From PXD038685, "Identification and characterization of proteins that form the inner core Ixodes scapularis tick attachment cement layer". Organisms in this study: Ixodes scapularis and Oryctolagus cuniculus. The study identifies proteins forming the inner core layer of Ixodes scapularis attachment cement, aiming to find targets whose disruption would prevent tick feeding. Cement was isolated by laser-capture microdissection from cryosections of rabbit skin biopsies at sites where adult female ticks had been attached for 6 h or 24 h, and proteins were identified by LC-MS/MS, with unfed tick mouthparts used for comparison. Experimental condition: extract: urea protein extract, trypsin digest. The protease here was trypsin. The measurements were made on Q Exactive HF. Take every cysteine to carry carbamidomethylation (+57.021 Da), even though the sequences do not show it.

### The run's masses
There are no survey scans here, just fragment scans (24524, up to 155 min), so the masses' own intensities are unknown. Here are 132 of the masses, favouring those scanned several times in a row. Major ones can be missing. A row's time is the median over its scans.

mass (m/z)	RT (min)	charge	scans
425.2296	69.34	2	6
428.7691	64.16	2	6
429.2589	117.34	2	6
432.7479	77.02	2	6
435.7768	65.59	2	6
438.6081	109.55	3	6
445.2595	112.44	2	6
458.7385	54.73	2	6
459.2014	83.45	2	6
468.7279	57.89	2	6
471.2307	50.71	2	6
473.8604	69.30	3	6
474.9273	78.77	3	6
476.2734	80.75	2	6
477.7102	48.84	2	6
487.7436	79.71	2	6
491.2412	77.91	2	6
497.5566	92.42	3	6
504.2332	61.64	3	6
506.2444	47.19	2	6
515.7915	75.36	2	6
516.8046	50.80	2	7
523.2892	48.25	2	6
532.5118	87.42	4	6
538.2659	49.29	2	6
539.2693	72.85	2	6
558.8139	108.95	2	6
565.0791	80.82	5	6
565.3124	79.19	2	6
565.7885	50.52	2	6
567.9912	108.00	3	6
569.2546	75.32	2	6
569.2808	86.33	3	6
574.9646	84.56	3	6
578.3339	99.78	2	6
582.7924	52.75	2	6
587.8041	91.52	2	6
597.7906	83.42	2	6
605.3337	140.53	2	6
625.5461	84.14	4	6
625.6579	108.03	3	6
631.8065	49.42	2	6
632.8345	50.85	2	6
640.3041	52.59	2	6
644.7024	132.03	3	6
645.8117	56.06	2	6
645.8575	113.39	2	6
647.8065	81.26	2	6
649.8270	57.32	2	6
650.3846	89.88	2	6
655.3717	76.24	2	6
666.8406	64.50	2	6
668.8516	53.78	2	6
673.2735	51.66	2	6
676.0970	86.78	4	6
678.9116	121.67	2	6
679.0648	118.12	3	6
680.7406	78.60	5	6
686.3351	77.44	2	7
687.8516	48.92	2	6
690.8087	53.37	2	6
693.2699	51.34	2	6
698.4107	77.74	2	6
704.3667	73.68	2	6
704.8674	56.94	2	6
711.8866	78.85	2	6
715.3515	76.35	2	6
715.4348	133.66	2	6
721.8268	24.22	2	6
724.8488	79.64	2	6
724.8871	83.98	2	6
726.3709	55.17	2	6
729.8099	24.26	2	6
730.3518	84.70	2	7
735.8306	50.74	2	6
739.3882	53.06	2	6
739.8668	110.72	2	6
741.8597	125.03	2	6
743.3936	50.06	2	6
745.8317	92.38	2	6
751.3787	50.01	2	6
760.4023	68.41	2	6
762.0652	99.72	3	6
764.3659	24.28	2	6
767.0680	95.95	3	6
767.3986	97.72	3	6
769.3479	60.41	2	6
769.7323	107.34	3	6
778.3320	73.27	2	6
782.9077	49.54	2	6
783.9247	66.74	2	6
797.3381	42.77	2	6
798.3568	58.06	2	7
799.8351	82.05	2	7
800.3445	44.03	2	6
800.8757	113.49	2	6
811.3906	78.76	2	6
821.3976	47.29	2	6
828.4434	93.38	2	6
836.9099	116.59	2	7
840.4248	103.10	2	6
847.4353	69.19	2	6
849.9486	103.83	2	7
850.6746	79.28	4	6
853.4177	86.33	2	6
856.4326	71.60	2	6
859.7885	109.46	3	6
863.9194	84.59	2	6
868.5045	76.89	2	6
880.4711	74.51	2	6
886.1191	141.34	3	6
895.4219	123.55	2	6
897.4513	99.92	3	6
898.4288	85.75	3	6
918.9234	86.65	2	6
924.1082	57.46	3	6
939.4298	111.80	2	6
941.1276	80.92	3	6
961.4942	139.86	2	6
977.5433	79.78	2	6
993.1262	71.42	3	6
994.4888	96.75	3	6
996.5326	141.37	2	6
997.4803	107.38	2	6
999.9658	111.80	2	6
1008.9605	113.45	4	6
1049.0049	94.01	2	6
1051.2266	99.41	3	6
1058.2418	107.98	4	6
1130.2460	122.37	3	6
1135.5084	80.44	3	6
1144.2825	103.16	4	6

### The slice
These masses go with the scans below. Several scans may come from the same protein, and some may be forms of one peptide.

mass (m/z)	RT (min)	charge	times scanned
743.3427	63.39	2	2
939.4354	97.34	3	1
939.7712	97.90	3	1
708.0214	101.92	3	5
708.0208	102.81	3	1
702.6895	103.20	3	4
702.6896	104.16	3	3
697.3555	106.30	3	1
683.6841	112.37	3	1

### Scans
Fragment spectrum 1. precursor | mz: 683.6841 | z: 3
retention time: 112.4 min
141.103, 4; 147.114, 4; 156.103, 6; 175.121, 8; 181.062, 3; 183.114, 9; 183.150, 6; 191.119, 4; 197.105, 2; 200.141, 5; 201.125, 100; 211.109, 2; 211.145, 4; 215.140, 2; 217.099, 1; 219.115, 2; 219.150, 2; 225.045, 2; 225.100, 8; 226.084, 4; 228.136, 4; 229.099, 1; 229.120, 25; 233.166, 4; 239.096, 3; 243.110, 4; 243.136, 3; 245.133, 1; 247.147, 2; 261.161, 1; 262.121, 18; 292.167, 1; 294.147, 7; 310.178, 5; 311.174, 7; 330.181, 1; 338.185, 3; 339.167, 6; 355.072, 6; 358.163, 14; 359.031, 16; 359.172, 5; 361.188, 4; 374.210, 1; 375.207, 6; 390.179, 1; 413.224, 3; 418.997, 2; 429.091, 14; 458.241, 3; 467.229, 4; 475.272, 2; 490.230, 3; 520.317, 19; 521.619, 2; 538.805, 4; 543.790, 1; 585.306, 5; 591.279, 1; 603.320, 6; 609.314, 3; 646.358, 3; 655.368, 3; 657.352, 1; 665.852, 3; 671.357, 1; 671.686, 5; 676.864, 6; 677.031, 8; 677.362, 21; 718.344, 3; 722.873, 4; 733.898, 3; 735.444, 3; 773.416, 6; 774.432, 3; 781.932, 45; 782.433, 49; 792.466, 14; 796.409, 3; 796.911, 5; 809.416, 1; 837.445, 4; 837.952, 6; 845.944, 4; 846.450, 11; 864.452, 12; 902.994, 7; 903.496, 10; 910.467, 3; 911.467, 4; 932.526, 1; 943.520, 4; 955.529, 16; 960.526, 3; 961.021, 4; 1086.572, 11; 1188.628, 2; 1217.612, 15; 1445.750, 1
Explained peaks:
147.114,y1
310.178,y2
520.317,y4
735.444,y6
792.466,y7
955.529,y8
1086.572,y9
543.790,y9^2
1217.612,y10
609.314,y10^2
665.852,y11^2
722.873,y12^2
796.409,y13^2
845.944,y14^2
910.467,y15^2
229.120,b2
358.163,b3
718.344,b6
292.167,y2-H2O
211.109,b2-H2O
201.125,a2
361.188,VFN internal
374.210,PIY internal
375.207,FNI internal
490.230,EVFN internal
796.911,y13^2 M+1
846.450,y14^2 M+1
Interpretation: DIEVFNIMMYGSKPIYK selected as M+1 [firm]

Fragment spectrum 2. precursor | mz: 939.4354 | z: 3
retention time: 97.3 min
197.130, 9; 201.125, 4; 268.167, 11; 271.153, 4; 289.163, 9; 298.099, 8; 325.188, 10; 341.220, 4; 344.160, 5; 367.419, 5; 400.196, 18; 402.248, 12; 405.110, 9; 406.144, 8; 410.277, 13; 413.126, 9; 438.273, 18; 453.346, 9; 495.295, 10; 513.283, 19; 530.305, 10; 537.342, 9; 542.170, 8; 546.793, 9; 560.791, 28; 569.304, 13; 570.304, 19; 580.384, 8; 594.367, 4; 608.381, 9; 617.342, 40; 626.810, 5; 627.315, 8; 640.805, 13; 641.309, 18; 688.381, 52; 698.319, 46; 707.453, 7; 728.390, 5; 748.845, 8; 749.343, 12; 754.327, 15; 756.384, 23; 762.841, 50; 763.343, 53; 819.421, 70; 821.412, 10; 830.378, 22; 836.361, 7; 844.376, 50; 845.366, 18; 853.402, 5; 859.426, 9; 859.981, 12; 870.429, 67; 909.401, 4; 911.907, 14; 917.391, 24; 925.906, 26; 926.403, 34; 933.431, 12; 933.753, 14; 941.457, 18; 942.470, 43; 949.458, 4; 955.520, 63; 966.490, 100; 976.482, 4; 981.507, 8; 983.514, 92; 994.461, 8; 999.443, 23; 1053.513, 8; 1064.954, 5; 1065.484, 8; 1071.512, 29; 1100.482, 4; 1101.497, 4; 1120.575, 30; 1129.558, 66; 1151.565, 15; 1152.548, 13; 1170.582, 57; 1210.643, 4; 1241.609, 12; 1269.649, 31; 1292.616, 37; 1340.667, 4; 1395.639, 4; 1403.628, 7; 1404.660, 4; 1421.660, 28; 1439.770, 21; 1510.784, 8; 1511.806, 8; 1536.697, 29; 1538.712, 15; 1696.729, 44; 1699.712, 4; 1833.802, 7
Explained peaks:
289.163,y2
402.248,y3
530.305,y4
617.342,y5
688.381,y6
819.421,y7
966.490,y8
1129.558,y9
1292.616,y10
1421.660,y11
1536.697,y12
1696.729,y13
1833.802,y14
917.391,y14^2
271.153,b2
400.196,b3
513.283,b4
570.304,b5
756.384,b6
870.429,b7
983.514,b8
1120.575,b9
560.791,b9^2
640.805,b10^2
1395.639,b11
698.319,b11^2
762.841,b12^2
844.376,b13^2
925.906,b14^2
999.443,b15^2
1064.954,b16^2
1100.482,b17^2
949.458,y8-NH3
853.402,b7-NH3
754.327,b12-NH3^2
728.390,a6
955.520,a8
933.431,precursor-H2O^3
933.753,precursor-NH3^3
298.099,HC internal
405.110,CDE internal
413.126,HCD internal
542.170,HCDE internal
641.309,b10^2 M+1
763.343,b12^2 M+1
926.403,b14^2 M+1
Interpretation: RNEIGWNIHCDEYYFMASQLNR [firm]

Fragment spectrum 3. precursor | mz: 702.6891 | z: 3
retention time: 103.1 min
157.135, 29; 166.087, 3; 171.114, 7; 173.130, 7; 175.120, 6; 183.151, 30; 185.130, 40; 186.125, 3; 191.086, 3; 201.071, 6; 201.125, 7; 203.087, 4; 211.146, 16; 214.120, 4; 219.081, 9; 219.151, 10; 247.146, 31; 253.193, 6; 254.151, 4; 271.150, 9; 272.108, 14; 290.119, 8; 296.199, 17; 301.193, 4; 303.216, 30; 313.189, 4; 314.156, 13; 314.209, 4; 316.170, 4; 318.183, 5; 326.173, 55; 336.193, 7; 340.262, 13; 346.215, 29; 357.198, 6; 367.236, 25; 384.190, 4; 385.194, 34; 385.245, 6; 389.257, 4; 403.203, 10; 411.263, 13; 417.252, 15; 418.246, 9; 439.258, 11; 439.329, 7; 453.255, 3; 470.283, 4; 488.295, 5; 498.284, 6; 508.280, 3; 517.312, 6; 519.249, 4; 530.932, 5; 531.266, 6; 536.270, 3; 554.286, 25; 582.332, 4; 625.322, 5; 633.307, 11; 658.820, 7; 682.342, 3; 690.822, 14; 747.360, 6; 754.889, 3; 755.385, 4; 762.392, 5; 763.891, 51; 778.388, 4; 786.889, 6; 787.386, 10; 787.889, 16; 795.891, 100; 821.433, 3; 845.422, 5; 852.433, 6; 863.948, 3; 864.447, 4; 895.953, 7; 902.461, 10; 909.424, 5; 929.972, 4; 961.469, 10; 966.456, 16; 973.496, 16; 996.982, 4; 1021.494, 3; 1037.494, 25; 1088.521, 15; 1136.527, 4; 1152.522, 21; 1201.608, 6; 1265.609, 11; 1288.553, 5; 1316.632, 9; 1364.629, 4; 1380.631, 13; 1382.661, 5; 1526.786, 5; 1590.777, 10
Explained peaks:
303.216,y2
418.246,y3
517.312,y4
762.392,y6
909.424,y7
966.456,y8
1037.494,y9
519.249,y9^2
1152.522,y10
1265.609,y11
633.307,y11^2
1380.631,y12
690.822,y12^2
747.360,y13^2
1590.777,y14
795.891,y14^2
852.433,y15^2
895.953,y16^2
961.469,y17^2
996.982,y18^2
185.130,b2
316.170,b3
403.203,b4
902.461,y8-CH4SO
973.496,y9-CH4SO
1088.521,y10-CH4SO
1201.608,y11-CH4SO
1316.632,y12-CH4SO
658.820,y12-CH4SO^2
763.891,y14-CH4SO^2
786.889,y14-H2O^2
787.386,y14-NH3^2
863.948,y16-CH4SO^2
385.194,b4-H2O
498.284,b5-H2O
157.135,a2
272.108,AMS-H2O internal
290.119,AMS internal
326.173,PID internal
411.263,SIPI internal
439.258,IPID internal
554.286,PIDID internal
625.322,PIDIDA internal
787.889,y14-NH3^2 M+1
864.447,y16-CH4SO^2 M+1
Interpretation: IAMSIPIDIDAGM[+15.9949]NMVDRK [fair] / IAMSIPIDIDAGMNM[+15.9949]VDRK [speculative]

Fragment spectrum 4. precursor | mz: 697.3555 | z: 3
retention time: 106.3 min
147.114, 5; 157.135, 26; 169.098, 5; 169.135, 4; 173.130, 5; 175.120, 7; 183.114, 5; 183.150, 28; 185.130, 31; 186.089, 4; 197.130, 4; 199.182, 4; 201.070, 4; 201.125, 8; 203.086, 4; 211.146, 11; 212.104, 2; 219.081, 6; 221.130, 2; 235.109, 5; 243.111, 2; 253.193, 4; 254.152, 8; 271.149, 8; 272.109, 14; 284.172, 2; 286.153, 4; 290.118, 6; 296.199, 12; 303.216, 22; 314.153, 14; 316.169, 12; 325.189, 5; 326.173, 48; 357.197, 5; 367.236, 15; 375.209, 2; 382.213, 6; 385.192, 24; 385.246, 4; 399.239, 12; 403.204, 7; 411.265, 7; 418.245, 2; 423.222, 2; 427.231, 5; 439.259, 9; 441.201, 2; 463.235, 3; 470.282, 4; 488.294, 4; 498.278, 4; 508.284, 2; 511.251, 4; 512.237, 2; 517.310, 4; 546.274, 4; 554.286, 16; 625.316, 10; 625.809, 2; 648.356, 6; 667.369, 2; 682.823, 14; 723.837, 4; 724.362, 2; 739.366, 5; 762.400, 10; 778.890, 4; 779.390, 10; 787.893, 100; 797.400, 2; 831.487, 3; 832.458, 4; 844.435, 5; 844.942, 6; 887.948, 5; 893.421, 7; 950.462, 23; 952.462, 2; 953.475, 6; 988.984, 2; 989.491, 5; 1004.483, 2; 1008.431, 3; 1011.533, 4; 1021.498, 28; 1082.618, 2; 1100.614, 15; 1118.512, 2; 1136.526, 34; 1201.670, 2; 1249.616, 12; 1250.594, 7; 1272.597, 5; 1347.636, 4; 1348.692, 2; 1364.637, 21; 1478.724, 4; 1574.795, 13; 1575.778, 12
Explained peaks:
147.114,y1
303.216,y2
418.245,y3
517.310,y4
648.356,y5
762.400,y6
950.462,y8
1021.498,y9
511.251,y9^2
1136.526,y10
1249.616,y11
625.316,y11^2
1364.637,y12
682.823,y12^2
739.366,y13^2
1574.795,y14
787.893,y14^2
844.435,y15^2
887.948,y16^2
953.475,y17^2
988.984,y18^2
185.130,b2
316.169,b3
403.204,b4
1004.483,y9-NH3
1118.512,y10-H2O
778.890,y14-H2O^2
779.390,y14-NH3^2
385.192,b4-H2O
498.278,b5-H2O
157.135,a2
375.209,a4
173.130,SI-CO internal
183.114,SI-H2O internal
183.150,IP-CO internal
201.070,MS-H2O internal
201.125,SI internal
203.086,AM internal
211.146,IP internal
219.081,MS internal
272.109,AMS-H2O internal
290.118,AMS internal
326.173,PID internal
411.265,SIPI internal
439.259,IPID internal
554.286,PIDID internal
844.942,y15^2 M+1
989.491,y18^2 M+1
Interpretation: IAMSIPIDIDAGMNMVDRK [firm]

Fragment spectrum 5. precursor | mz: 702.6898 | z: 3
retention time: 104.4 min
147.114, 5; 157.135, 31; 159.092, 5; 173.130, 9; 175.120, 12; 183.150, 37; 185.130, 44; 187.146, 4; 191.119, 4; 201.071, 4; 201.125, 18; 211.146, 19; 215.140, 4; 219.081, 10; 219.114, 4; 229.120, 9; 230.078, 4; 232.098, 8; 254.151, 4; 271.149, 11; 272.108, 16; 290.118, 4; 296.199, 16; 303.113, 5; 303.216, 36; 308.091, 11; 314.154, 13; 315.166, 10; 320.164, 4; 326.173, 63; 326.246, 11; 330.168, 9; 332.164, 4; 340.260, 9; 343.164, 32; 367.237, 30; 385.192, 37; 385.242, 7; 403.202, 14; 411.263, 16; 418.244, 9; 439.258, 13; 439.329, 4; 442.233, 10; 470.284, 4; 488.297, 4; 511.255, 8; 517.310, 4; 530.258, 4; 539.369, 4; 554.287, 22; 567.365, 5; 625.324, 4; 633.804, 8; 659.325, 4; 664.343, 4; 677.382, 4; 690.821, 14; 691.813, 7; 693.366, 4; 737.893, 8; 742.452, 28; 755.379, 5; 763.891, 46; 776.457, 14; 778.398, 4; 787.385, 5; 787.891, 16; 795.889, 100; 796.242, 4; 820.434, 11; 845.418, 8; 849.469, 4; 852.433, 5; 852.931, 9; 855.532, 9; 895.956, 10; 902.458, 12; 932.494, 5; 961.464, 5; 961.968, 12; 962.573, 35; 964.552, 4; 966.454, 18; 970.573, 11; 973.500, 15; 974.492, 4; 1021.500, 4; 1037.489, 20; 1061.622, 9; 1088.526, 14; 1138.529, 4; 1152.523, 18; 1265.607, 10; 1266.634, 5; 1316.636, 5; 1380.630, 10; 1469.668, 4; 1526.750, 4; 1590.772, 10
Against scan 4, this peptide measures about 16.00 Da heavier. Shared peaks include that scan's b2, b4, y1, y2, y3 and y4. Shifted by that mass: that scan's y5 to 664.343, y6 to 778.398, y8 to 966.454, y9 to 1037.489, y10 to 1152.523.
Explained peaks:
147.114,y1
303.216,y2
418.244,y3
517.310,y4
664.343,y5
778.398,y6
966.454,y8
1037.489,y9
1152.523,y10
1265.607,y11
1380.630,y12
690.821,y12^2
1590.772,y14
795.889,y14^2
852.433,y15^2
895.956,y16^2
961.464,y17^2
185.130,b2
403.202,b4
902.458,y8-CH4SO
973.500,y9-CH4SO
1088.526,y10-CH4SO
1316.636,y12-CH4SO
763.891,y14-CH4SO^2
820.434,y15-CH4SO^2
385.192,b4-H2O
157.135,a2
272.108,AMS-H2O internal
290.118,AMS internal
303.113,GMN internal
314.154,MSI-H2O internal
326.173,PID internal
332.164,MSI internal
411.263,SIPI internal
439.258,IPID internal
554.287,PIDID internal
625.324,PIDIDA internal
852.931,y15^2 M+1
Interpretation: IAMSIPIDIDAGMNM[+15.9949]VDRK [good]

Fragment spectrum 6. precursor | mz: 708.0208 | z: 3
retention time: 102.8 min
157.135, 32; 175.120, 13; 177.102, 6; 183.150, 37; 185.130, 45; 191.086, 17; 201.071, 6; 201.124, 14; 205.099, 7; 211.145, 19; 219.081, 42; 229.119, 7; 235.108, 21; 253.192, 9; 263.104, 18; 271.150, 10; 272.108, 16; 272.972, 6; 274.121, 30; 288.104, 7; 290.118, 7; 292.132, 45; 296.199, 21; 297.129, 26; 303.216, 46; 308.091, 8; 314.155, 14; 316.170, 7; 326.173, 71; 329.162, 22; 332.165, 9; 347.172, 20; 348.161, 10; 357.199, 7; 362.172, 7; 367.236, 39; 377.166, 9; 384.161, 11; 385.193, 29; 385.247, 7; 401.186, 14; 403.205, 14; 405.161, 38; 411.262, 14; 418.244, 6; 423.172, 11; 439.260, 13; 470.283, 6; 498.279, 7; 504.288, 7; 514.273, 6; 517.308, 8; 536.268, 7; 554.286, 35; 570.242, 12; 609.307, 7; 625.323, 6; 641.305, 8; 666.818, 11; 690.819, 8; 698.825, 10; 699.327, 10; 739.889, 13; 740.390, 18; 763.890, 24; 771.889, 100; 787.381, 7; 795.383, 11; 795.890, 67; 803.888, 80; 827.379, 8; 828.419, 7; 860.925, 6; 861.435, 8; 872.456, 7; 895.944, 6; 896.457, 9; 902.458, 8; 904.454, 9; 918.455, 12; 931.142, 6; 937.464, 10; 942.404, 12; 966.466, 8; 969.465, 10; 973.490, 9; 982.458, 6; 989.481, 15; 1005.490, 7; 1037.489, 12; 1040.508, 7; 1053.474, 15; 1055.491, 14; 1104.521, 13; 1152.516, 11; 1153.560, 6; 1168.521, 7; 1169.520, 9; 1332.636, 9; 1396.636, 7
Explained peaks:
303.216,y2
418.244,y3
517.308,y4
982.458,y8
1053.474,y9
1168.521,y10
641.305,y11^2
1396.636,y12
698.825,y12^2
803.888,y14^2
969.465,y17^2
185.130,b2
316.170,b3
403.205,b4
861.435,y7-CH4SO
918.455,y8-CH4SO
1104.521,y10-CH4SO
609.307,y11-CH4SO^2
1332.636,y12-CH4SO
666.818,y12-CH4SO^2
771.889,y14-CH4SO^2
795.383,y14-NH3^2
937.464,y17-CH4SO^2
385.193,b4-H2O
498.279,b5-H2O
157.135,a2
272.108,AMS-H2O internal
290.118,AMS internal
314.155,MSI-H2O internal
326.173,PID internal
332.165,MSI internal
411.262,SIPI internal
439.260,IPID internal
554.286,PIDID internal
625.323,PIDIDA internal
699.327,y12^2 M+1
1169.520,y10 M+1
Interpretation: IAMSIPIDIDAGM[+15.9949]NM[+15.9949]VDRK [tentative] / IAM[+15.9949]SIPIDIDAGM[+15.9949]NMVDRK [speculative] / IAM[+15.9949]SIPIDIDAGMNM[+15.9949]VDRK [speculative]

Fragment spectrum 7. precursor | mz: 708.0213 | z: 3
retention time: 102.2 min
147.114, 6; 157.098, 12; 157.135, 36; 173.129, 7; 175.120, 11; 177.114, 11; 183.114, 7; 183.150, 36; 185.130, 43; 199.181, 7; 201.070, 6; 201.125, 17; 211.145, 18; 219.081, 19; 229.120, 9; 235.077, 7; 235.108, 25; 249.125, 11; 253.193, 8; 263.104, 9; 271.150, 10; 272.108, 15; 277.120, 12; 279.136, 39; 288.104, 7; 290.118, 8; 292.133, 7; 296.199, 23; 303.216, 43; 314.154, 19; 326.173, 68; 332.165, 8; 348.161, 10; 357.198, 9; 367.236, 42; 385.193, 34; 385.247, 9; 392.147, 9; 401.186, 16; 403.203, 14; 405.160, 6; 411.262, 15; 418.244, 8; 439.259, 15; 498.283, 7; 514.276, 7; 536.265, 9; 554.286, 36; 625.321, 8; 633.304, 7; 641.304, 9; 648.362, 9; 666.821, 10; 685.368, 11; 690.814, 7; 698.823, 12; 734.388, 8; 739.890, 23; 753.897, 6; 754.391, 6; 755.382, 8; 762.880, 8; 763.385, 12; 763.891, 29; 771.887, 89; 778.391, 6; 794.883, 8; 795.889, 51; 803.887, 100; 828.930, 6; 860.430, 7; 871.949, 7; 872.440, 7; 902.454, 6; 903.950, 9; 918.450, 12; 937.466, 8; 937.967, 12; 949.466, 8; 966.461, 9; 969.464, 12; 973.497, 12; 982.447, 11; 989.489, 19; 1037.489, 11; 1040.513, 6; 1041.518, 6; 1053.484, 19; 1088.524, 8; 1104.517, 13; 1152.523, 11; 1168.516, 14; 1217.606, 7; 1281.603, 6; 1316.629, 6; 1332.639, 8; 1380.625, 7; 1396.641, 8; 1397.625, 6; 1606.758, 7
Against scan 5, the neutral mass is about 15.99 Da heavier. The peaks in common include that scan's b2, b4, y1, y2, y3 and y6. Moved by the same mass: scan 5's y8 to 982.447, y9 to 1053.484, y10 to 1168.516, y11 to 1281.603, y12 to 1396.641.
Explained peaks:
147.114,y1
303.216,y2
418.244,y3
778.391,y6
982.447,y8
1053.484,y9
1168.516,y10
1281.603,y11
641.304,y11^2
1396.641,y12
698.823,y12^2
1606.758,y14
803.887,y14^2
860.430,y15^2
903.950,y16^2
969.464,y17^2
185.130,b2
403.203,b4
918.450,y8-CH4SO
989.489,y9-CH4SO
1104.517,y10-CH4SO
1217.606,y11-CH4SO
1332.639,y12-CH4SO
666.821,y12-CH4SO^2
771.887,y14-CH4SO^2
794.883,y14-H2O^2
871.949,y16-CH4SO^2
937.466,y17-CH4SO^2
385.193,b4-H2O
498.283,b5-H2O
157.135,a2
272.108,AMS-H2O internal
290.118,AMS internal
314.154,MSI-H2O internal
326.173,PID internal
332.165,MSI internal
411.262,SIPI internal
439.259,IPID internal
554.286,PIDID internal
625.321,PIDIDA internal
937.967,y17-CH4SO^2 M+1
Interpretation: IAMSIPIDIDAGM[+15.9949]NM[+15.9949]VDRK [firm]

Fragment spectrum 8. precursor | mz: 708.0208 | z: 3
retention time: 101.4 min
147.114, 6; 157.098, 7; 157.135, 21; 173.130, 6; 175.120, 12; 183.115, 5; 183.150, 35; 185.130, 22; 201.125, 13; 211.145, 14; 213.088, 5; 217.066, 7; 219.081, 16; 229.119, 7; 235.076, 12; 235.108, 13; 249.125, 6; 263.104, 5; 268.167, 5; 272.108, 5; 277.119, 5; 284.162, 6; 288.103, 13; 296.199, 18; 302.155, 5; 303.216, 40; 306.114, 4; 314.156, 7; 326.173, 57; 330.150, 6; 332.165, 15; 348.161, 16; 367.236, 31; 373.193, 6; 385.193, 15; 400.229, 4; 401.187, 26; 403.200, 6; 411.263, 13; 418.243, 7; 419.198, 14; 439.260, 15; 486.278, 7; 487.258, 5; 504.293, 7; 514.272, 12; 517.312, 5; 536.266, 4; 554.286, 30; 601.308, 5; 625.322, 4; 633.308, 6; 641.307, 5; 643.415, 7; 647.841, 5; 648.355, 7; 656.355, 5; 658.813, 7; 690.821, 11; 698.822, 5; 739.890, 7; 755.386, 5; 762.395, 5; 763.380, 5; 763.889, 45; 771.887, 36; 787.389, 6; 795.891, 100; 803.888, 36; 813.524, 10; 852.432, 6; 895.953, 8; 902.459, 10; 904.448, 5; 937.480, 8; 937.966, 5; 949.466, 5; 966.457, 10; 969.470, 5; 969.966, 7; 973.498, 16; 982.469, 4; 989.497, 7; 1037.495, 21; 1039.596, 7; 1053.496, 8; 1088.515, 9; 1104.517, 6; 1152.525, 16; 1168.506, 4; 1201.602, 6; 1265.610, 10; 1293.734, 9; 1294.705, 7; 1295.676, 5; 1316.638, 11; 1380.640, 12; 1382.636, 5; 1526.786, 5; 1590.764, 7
Same precursor as scan 7. A modification may sit on another residue here, which would move the fragments between the two sites. The peaks in common include scan 7's b2, y1, y2, y3 and y17^2.
Explained peaks:
147.114,y1
303.216,y2
418.243,y3
517.312,y4
648.355,y5
762.395,y6
966.457,y8
1037.495,y9
1152.525,y10
1265.610,y11
633.308,y11^2
1380.640,y12
690.821,y12^2
1590.764,y14
795.891,y14^2
852.432,y15^2
895.953,y16^2
969.470,y17^2
185.130,b2
332.165,b3
419.198,b4
400.229,y3-H2O
373.193,y6-NH3^2
902.459,y8-CH4SO
973.498,y9-CH4SO
1201.602,y11-CH4SO
601.308,y11-CH4SO^2
1316.638,y12-CH4SO
763.889,y14-CH4SO^2
268.167,b3-CH4SO
314.156,b3-H2O
401.187,b4-H2O
514.272,b5-H2O
157.135,a2
288.103,AM[+15.9949]S-H2O internal
306.114,AM[+15.9949]S internal
326.173,PID internal
330.150,M[+15.9949]SI-H2O internal
348.161,M[+15.9949]SI internal
411.263,SIPI internal
439.260,IPID internal
554.286,PIDID internal
625.322,PIDIDA internal
969.966,y17^2 M+1
Interpretation: IAM[+15.9949]SIPIDIDAGM[+15.9949]NMVDRK [firm]

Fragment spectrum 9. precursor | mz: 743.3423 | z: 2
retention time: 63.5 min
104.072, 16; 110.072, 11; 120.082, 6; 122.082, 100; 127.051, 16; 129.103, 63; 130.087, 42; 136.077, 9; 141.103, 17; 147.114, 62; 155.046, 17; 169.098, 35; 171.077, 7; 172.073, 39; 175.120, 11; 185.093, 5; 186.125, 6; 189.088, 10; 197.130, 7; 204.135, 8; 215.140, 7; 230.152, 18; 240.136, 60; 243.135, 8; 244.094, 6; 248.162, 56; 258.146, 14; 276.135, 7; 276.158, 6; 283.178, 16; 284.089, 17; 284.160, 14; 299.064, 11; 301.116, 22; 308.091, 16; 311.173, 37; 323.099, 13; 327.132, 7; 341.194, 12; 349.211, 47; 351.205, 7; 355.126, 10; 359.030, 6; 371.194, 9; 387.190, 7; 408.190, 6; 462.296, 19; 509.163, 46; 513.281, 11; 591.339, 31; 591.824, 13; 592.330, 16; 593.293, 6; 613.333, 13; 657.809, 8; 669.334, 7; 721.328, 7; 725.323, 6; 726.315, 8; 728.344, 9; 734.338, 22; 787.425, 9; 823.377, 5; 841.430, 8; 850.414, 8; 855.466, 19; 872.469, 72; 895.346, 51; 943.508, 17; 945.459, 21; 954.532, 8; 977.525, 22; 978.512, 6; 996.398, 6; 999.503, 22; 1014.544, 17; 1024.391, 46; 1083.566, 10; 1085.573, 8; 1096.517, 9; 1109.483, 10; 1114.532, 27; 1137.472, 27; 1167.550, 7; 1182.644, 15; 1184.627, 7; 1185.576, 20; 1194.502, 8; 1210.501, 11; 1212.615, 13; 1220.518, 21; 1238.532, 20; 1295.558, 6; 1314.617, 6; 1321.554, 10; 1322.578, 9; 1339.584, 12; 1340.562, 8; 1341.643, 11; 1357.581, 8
Explained peaks:
147.114,y1
248.162,y2
349.211,y3
462.296,y4
591.339,y5
728.344,y6
841.430,y7
999.503,y9
1114.532,y10
1185.576,y11
593.293,y11^2
1314.617,y12
657.809,y12^2
172.073,b2
301.116,b3
895.346,b9
1024.391,b10
1137.472,b11
1238.532,b12
129.103,y1-H2O
130.087,y1-NH3
230.152,y2-H2O
1096.517,y10-H2O
1167.550,y11-H2O
155.046,b2-NH3
284.089,b3-NH3
355.126,b4-NH3
1220.518,b12-H2O
1321.554,b13-H2O
996.398,a10
1109.483,a11
734.338,precursor-H2O^2
197.130,TI-H2O internal
215.140,TI internal
243.135,EI internal
244.094,NE internal
387.190,DGTI internal
Interpretation: GNEADGTIDEITTK, carrying a sodium ion in place of a proton (+21.982 Da) at an undetermined site [good]

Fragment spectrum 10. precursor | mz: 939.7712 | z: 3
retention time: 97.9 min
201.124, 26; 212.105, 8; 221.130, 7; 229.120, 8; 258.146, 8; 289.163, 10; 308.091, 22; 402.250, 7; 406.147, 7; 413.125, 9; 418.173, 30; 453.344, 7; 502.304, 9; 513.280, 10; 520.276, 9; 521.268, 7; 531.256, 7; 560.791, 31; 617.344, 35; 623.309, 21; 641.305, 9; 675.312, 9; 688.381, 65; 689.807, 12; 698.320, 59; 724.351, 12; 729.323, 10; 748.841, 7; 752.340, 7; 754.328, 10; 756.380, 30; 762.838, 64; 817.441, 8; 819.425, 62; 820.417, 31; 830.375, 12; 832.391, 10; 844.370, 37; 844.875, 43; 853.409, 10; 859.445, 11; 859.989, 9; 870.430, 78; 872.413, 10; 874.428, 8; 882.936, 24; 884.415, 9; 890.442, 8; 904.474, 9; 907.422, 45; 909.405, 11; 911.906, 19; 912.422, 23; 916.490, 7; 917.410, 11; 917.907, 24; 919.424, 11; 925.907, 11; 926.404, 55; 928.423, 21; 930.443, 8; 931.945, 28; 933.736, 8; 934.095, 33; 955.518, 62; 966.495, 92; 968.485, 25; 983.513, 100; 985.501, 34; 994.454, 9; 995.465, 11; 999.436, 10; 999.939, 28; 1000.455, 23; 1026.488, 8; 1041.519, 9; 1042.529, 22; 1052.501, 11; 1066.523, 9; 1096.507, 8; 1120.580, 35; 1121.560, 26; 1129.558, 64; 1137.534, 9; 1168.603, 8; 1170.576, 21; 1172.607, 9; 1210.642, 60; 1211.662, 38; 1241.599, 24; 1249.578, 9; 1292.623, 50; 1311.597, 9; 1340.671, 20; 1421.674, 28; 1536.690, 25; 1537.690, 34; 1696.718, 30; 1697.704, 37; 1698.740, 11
Explained peaks:
289.163,y2
402.250,y3
617.344,y5
688.381,y6
819.425,y7
966.495,y8
1129.558,y9
1292.623,y10
1421.674,y11
1536.690,y12
1696.718,y13
917.410,y14^2
513.280,b4
756.380,b6
870.430,b7
983.513,b8
1120.580,b9
560.791,b9^2
698.320,b11^2
762.838,b12^2
844.370,b13^2
925.907,b14^2
999.436,b15^2
853.409,b7-NH3
689.807,b11-NH3^2
754.328,b12-NH3^2
955.518,a8
413.125,HCD internal
844.875,b13^2 M+1
917.907,y14^2 M+1
926.404,b14^2 M+1
999.939,b15^2 M+1
1537.690,y12 M+1
Interpretation: RNEIGWNIHCDEYYFMASQLNR selected as M+1 [firm]

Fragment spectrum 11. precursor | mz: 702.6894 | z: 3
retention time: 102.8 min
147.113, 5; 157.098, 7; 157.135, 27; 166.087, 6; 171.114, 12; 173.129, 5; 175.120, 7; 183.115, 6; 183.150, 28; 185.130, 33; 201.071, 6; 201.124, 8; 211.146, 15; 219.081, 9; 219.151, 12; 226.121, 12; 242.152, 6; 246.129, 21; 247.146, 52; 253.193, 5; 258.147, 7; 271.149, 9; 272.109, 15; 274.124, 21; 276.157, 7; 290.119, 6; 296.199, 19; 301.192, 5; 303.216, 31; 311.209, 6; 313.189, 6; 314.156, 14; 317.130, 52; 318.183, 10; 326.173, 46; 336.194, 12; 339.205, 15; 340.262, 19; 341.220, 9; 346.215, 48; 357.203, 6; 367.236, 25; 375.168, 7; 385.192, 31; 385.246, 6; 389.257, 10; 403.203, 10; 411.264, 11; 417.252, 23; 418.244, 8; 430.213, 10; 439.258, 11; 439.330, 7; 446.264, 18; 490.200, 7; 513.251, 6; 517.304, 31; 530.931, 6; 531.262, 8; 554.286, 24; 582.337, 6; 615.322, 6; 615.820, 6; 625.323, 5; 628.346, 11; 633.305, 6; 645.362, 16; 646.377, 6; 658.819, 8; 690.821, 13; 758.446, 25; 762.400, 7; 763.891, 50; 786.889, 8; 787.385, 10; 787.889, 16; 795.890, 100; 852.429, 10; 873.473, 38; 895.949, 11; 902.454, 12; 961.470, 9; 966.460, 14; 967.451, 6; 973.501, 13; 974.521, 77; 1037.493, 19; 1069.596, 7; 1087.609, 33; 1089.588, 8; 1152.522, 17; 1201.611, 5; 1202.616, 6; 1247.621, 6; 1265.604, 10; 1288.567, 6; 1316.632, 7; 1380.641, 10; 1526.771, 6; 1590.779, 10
The same precursor as scan 5, but 2 min earlier. A modification may sit on another residue here, which would move the fragments between the two sites. Shared peaks include scan 5's y11, y12, y12^2, y14, y14^2, y15^2, y16^2 and y17^2.
Explained peaks:
147.113,y1
303.216,y2
418.244,y3
762.400,y6
966.460,y8
1037.493,y9
1152.522,y10
1265.604,y11
633.305,y11^2
1380.641,y12
690.821,y12^2
1590.779,y14
795.890,y14^2
852.429,y15^2
895.949,y16^2
961.470,y17^2
185.130,b2
403.203,b4
902.454,y8-CH4SO
973.501,y9-CH4SO
1201.611,y11-CH4SO
1316.632,y12-CH4SO
658.819,y12-CH4SO^2
1526.771,y14-CH4SO
763.891,y14-CH4SO^2
786.889,y14-H2O^2
385.192,b4-H2O
157.135,a2
272.109,AMS-H2O internal
290.119,AMS internal
326.173,PID internal
411.264,SIPI internal
439.258,IPID internal
554.286,PIDID internal
625.323,PIDIDA internal
787.385,y14-H2O^2 M+1
787.889,y14-H2O^2 M+2
1202.616,y11-CH4SO M+1
Interpretation: IAMSIPIDIDAGM[+15.9949]NMVDRK [good]

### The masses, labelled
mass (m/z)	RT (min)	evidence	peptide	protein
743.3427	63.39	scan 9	GNEADGTIDEITTK, carrying a sodium ion in place of a proton (+21.982 Da) at an undetermined site	a variant or close relative of Putative vitellogenin-1 (A0A4D5RGV6)
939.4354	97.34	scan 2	RNEIGWNIHCDEYYFMASQLNR	a variant or close relative of Putative vitellogenin-1 (A0A4D5RGV6)
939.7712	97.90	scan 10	RNEIGWNIHCDEYYFMASQLNR selected as M+1	a variant or close relative of Putative vitellogenin-1 (A0A4D5RGV6)
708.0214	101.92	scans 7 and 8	IAMSIPIDIDAGM[+15.9949]NM[+15.9949]VDRK	a variant or close relative of Putative vitellogenin-1 (A0A4D5RGV6)
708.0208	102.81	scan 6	IAMSIPIDIDAGM[+15.9949]NM[+15.9949]VDRK (site uncertain)	a variant or close relative of Putative vitellogenin-1 (A0A4D5RGV6)
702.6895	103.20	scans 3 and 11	IAMSIPIDIDAGM[+15.9949]NMVDRK	a variant or close relative of Putative vitellogenin-1 (A0A4D5RGV6)
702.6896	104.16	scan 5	IAMSIPIDIDAGMNM[+15.9949]VDRK	a variant or close relative of Putative vitellogenin-1 (A0A4D5RGV6)
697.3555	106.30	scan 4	IAMSIPIDIDAGMNMVDRK	a variant or close relative of Putative vitellogenin-1 (A0A4D5RGV6)
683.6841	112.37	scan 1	DIEVFNIMMYGSKPIYK selected as M+1	a variant or close relative of Putative vitellogenin-1 (A0A4D5RGV6)

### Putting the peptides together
- Scans 1, 2, 3, 4, 5, 6, 7, 8, 9, 10 and 11: 4 peptides of Putative vitellogenin-1 (A0A4D5RGV6) or of its close relatives.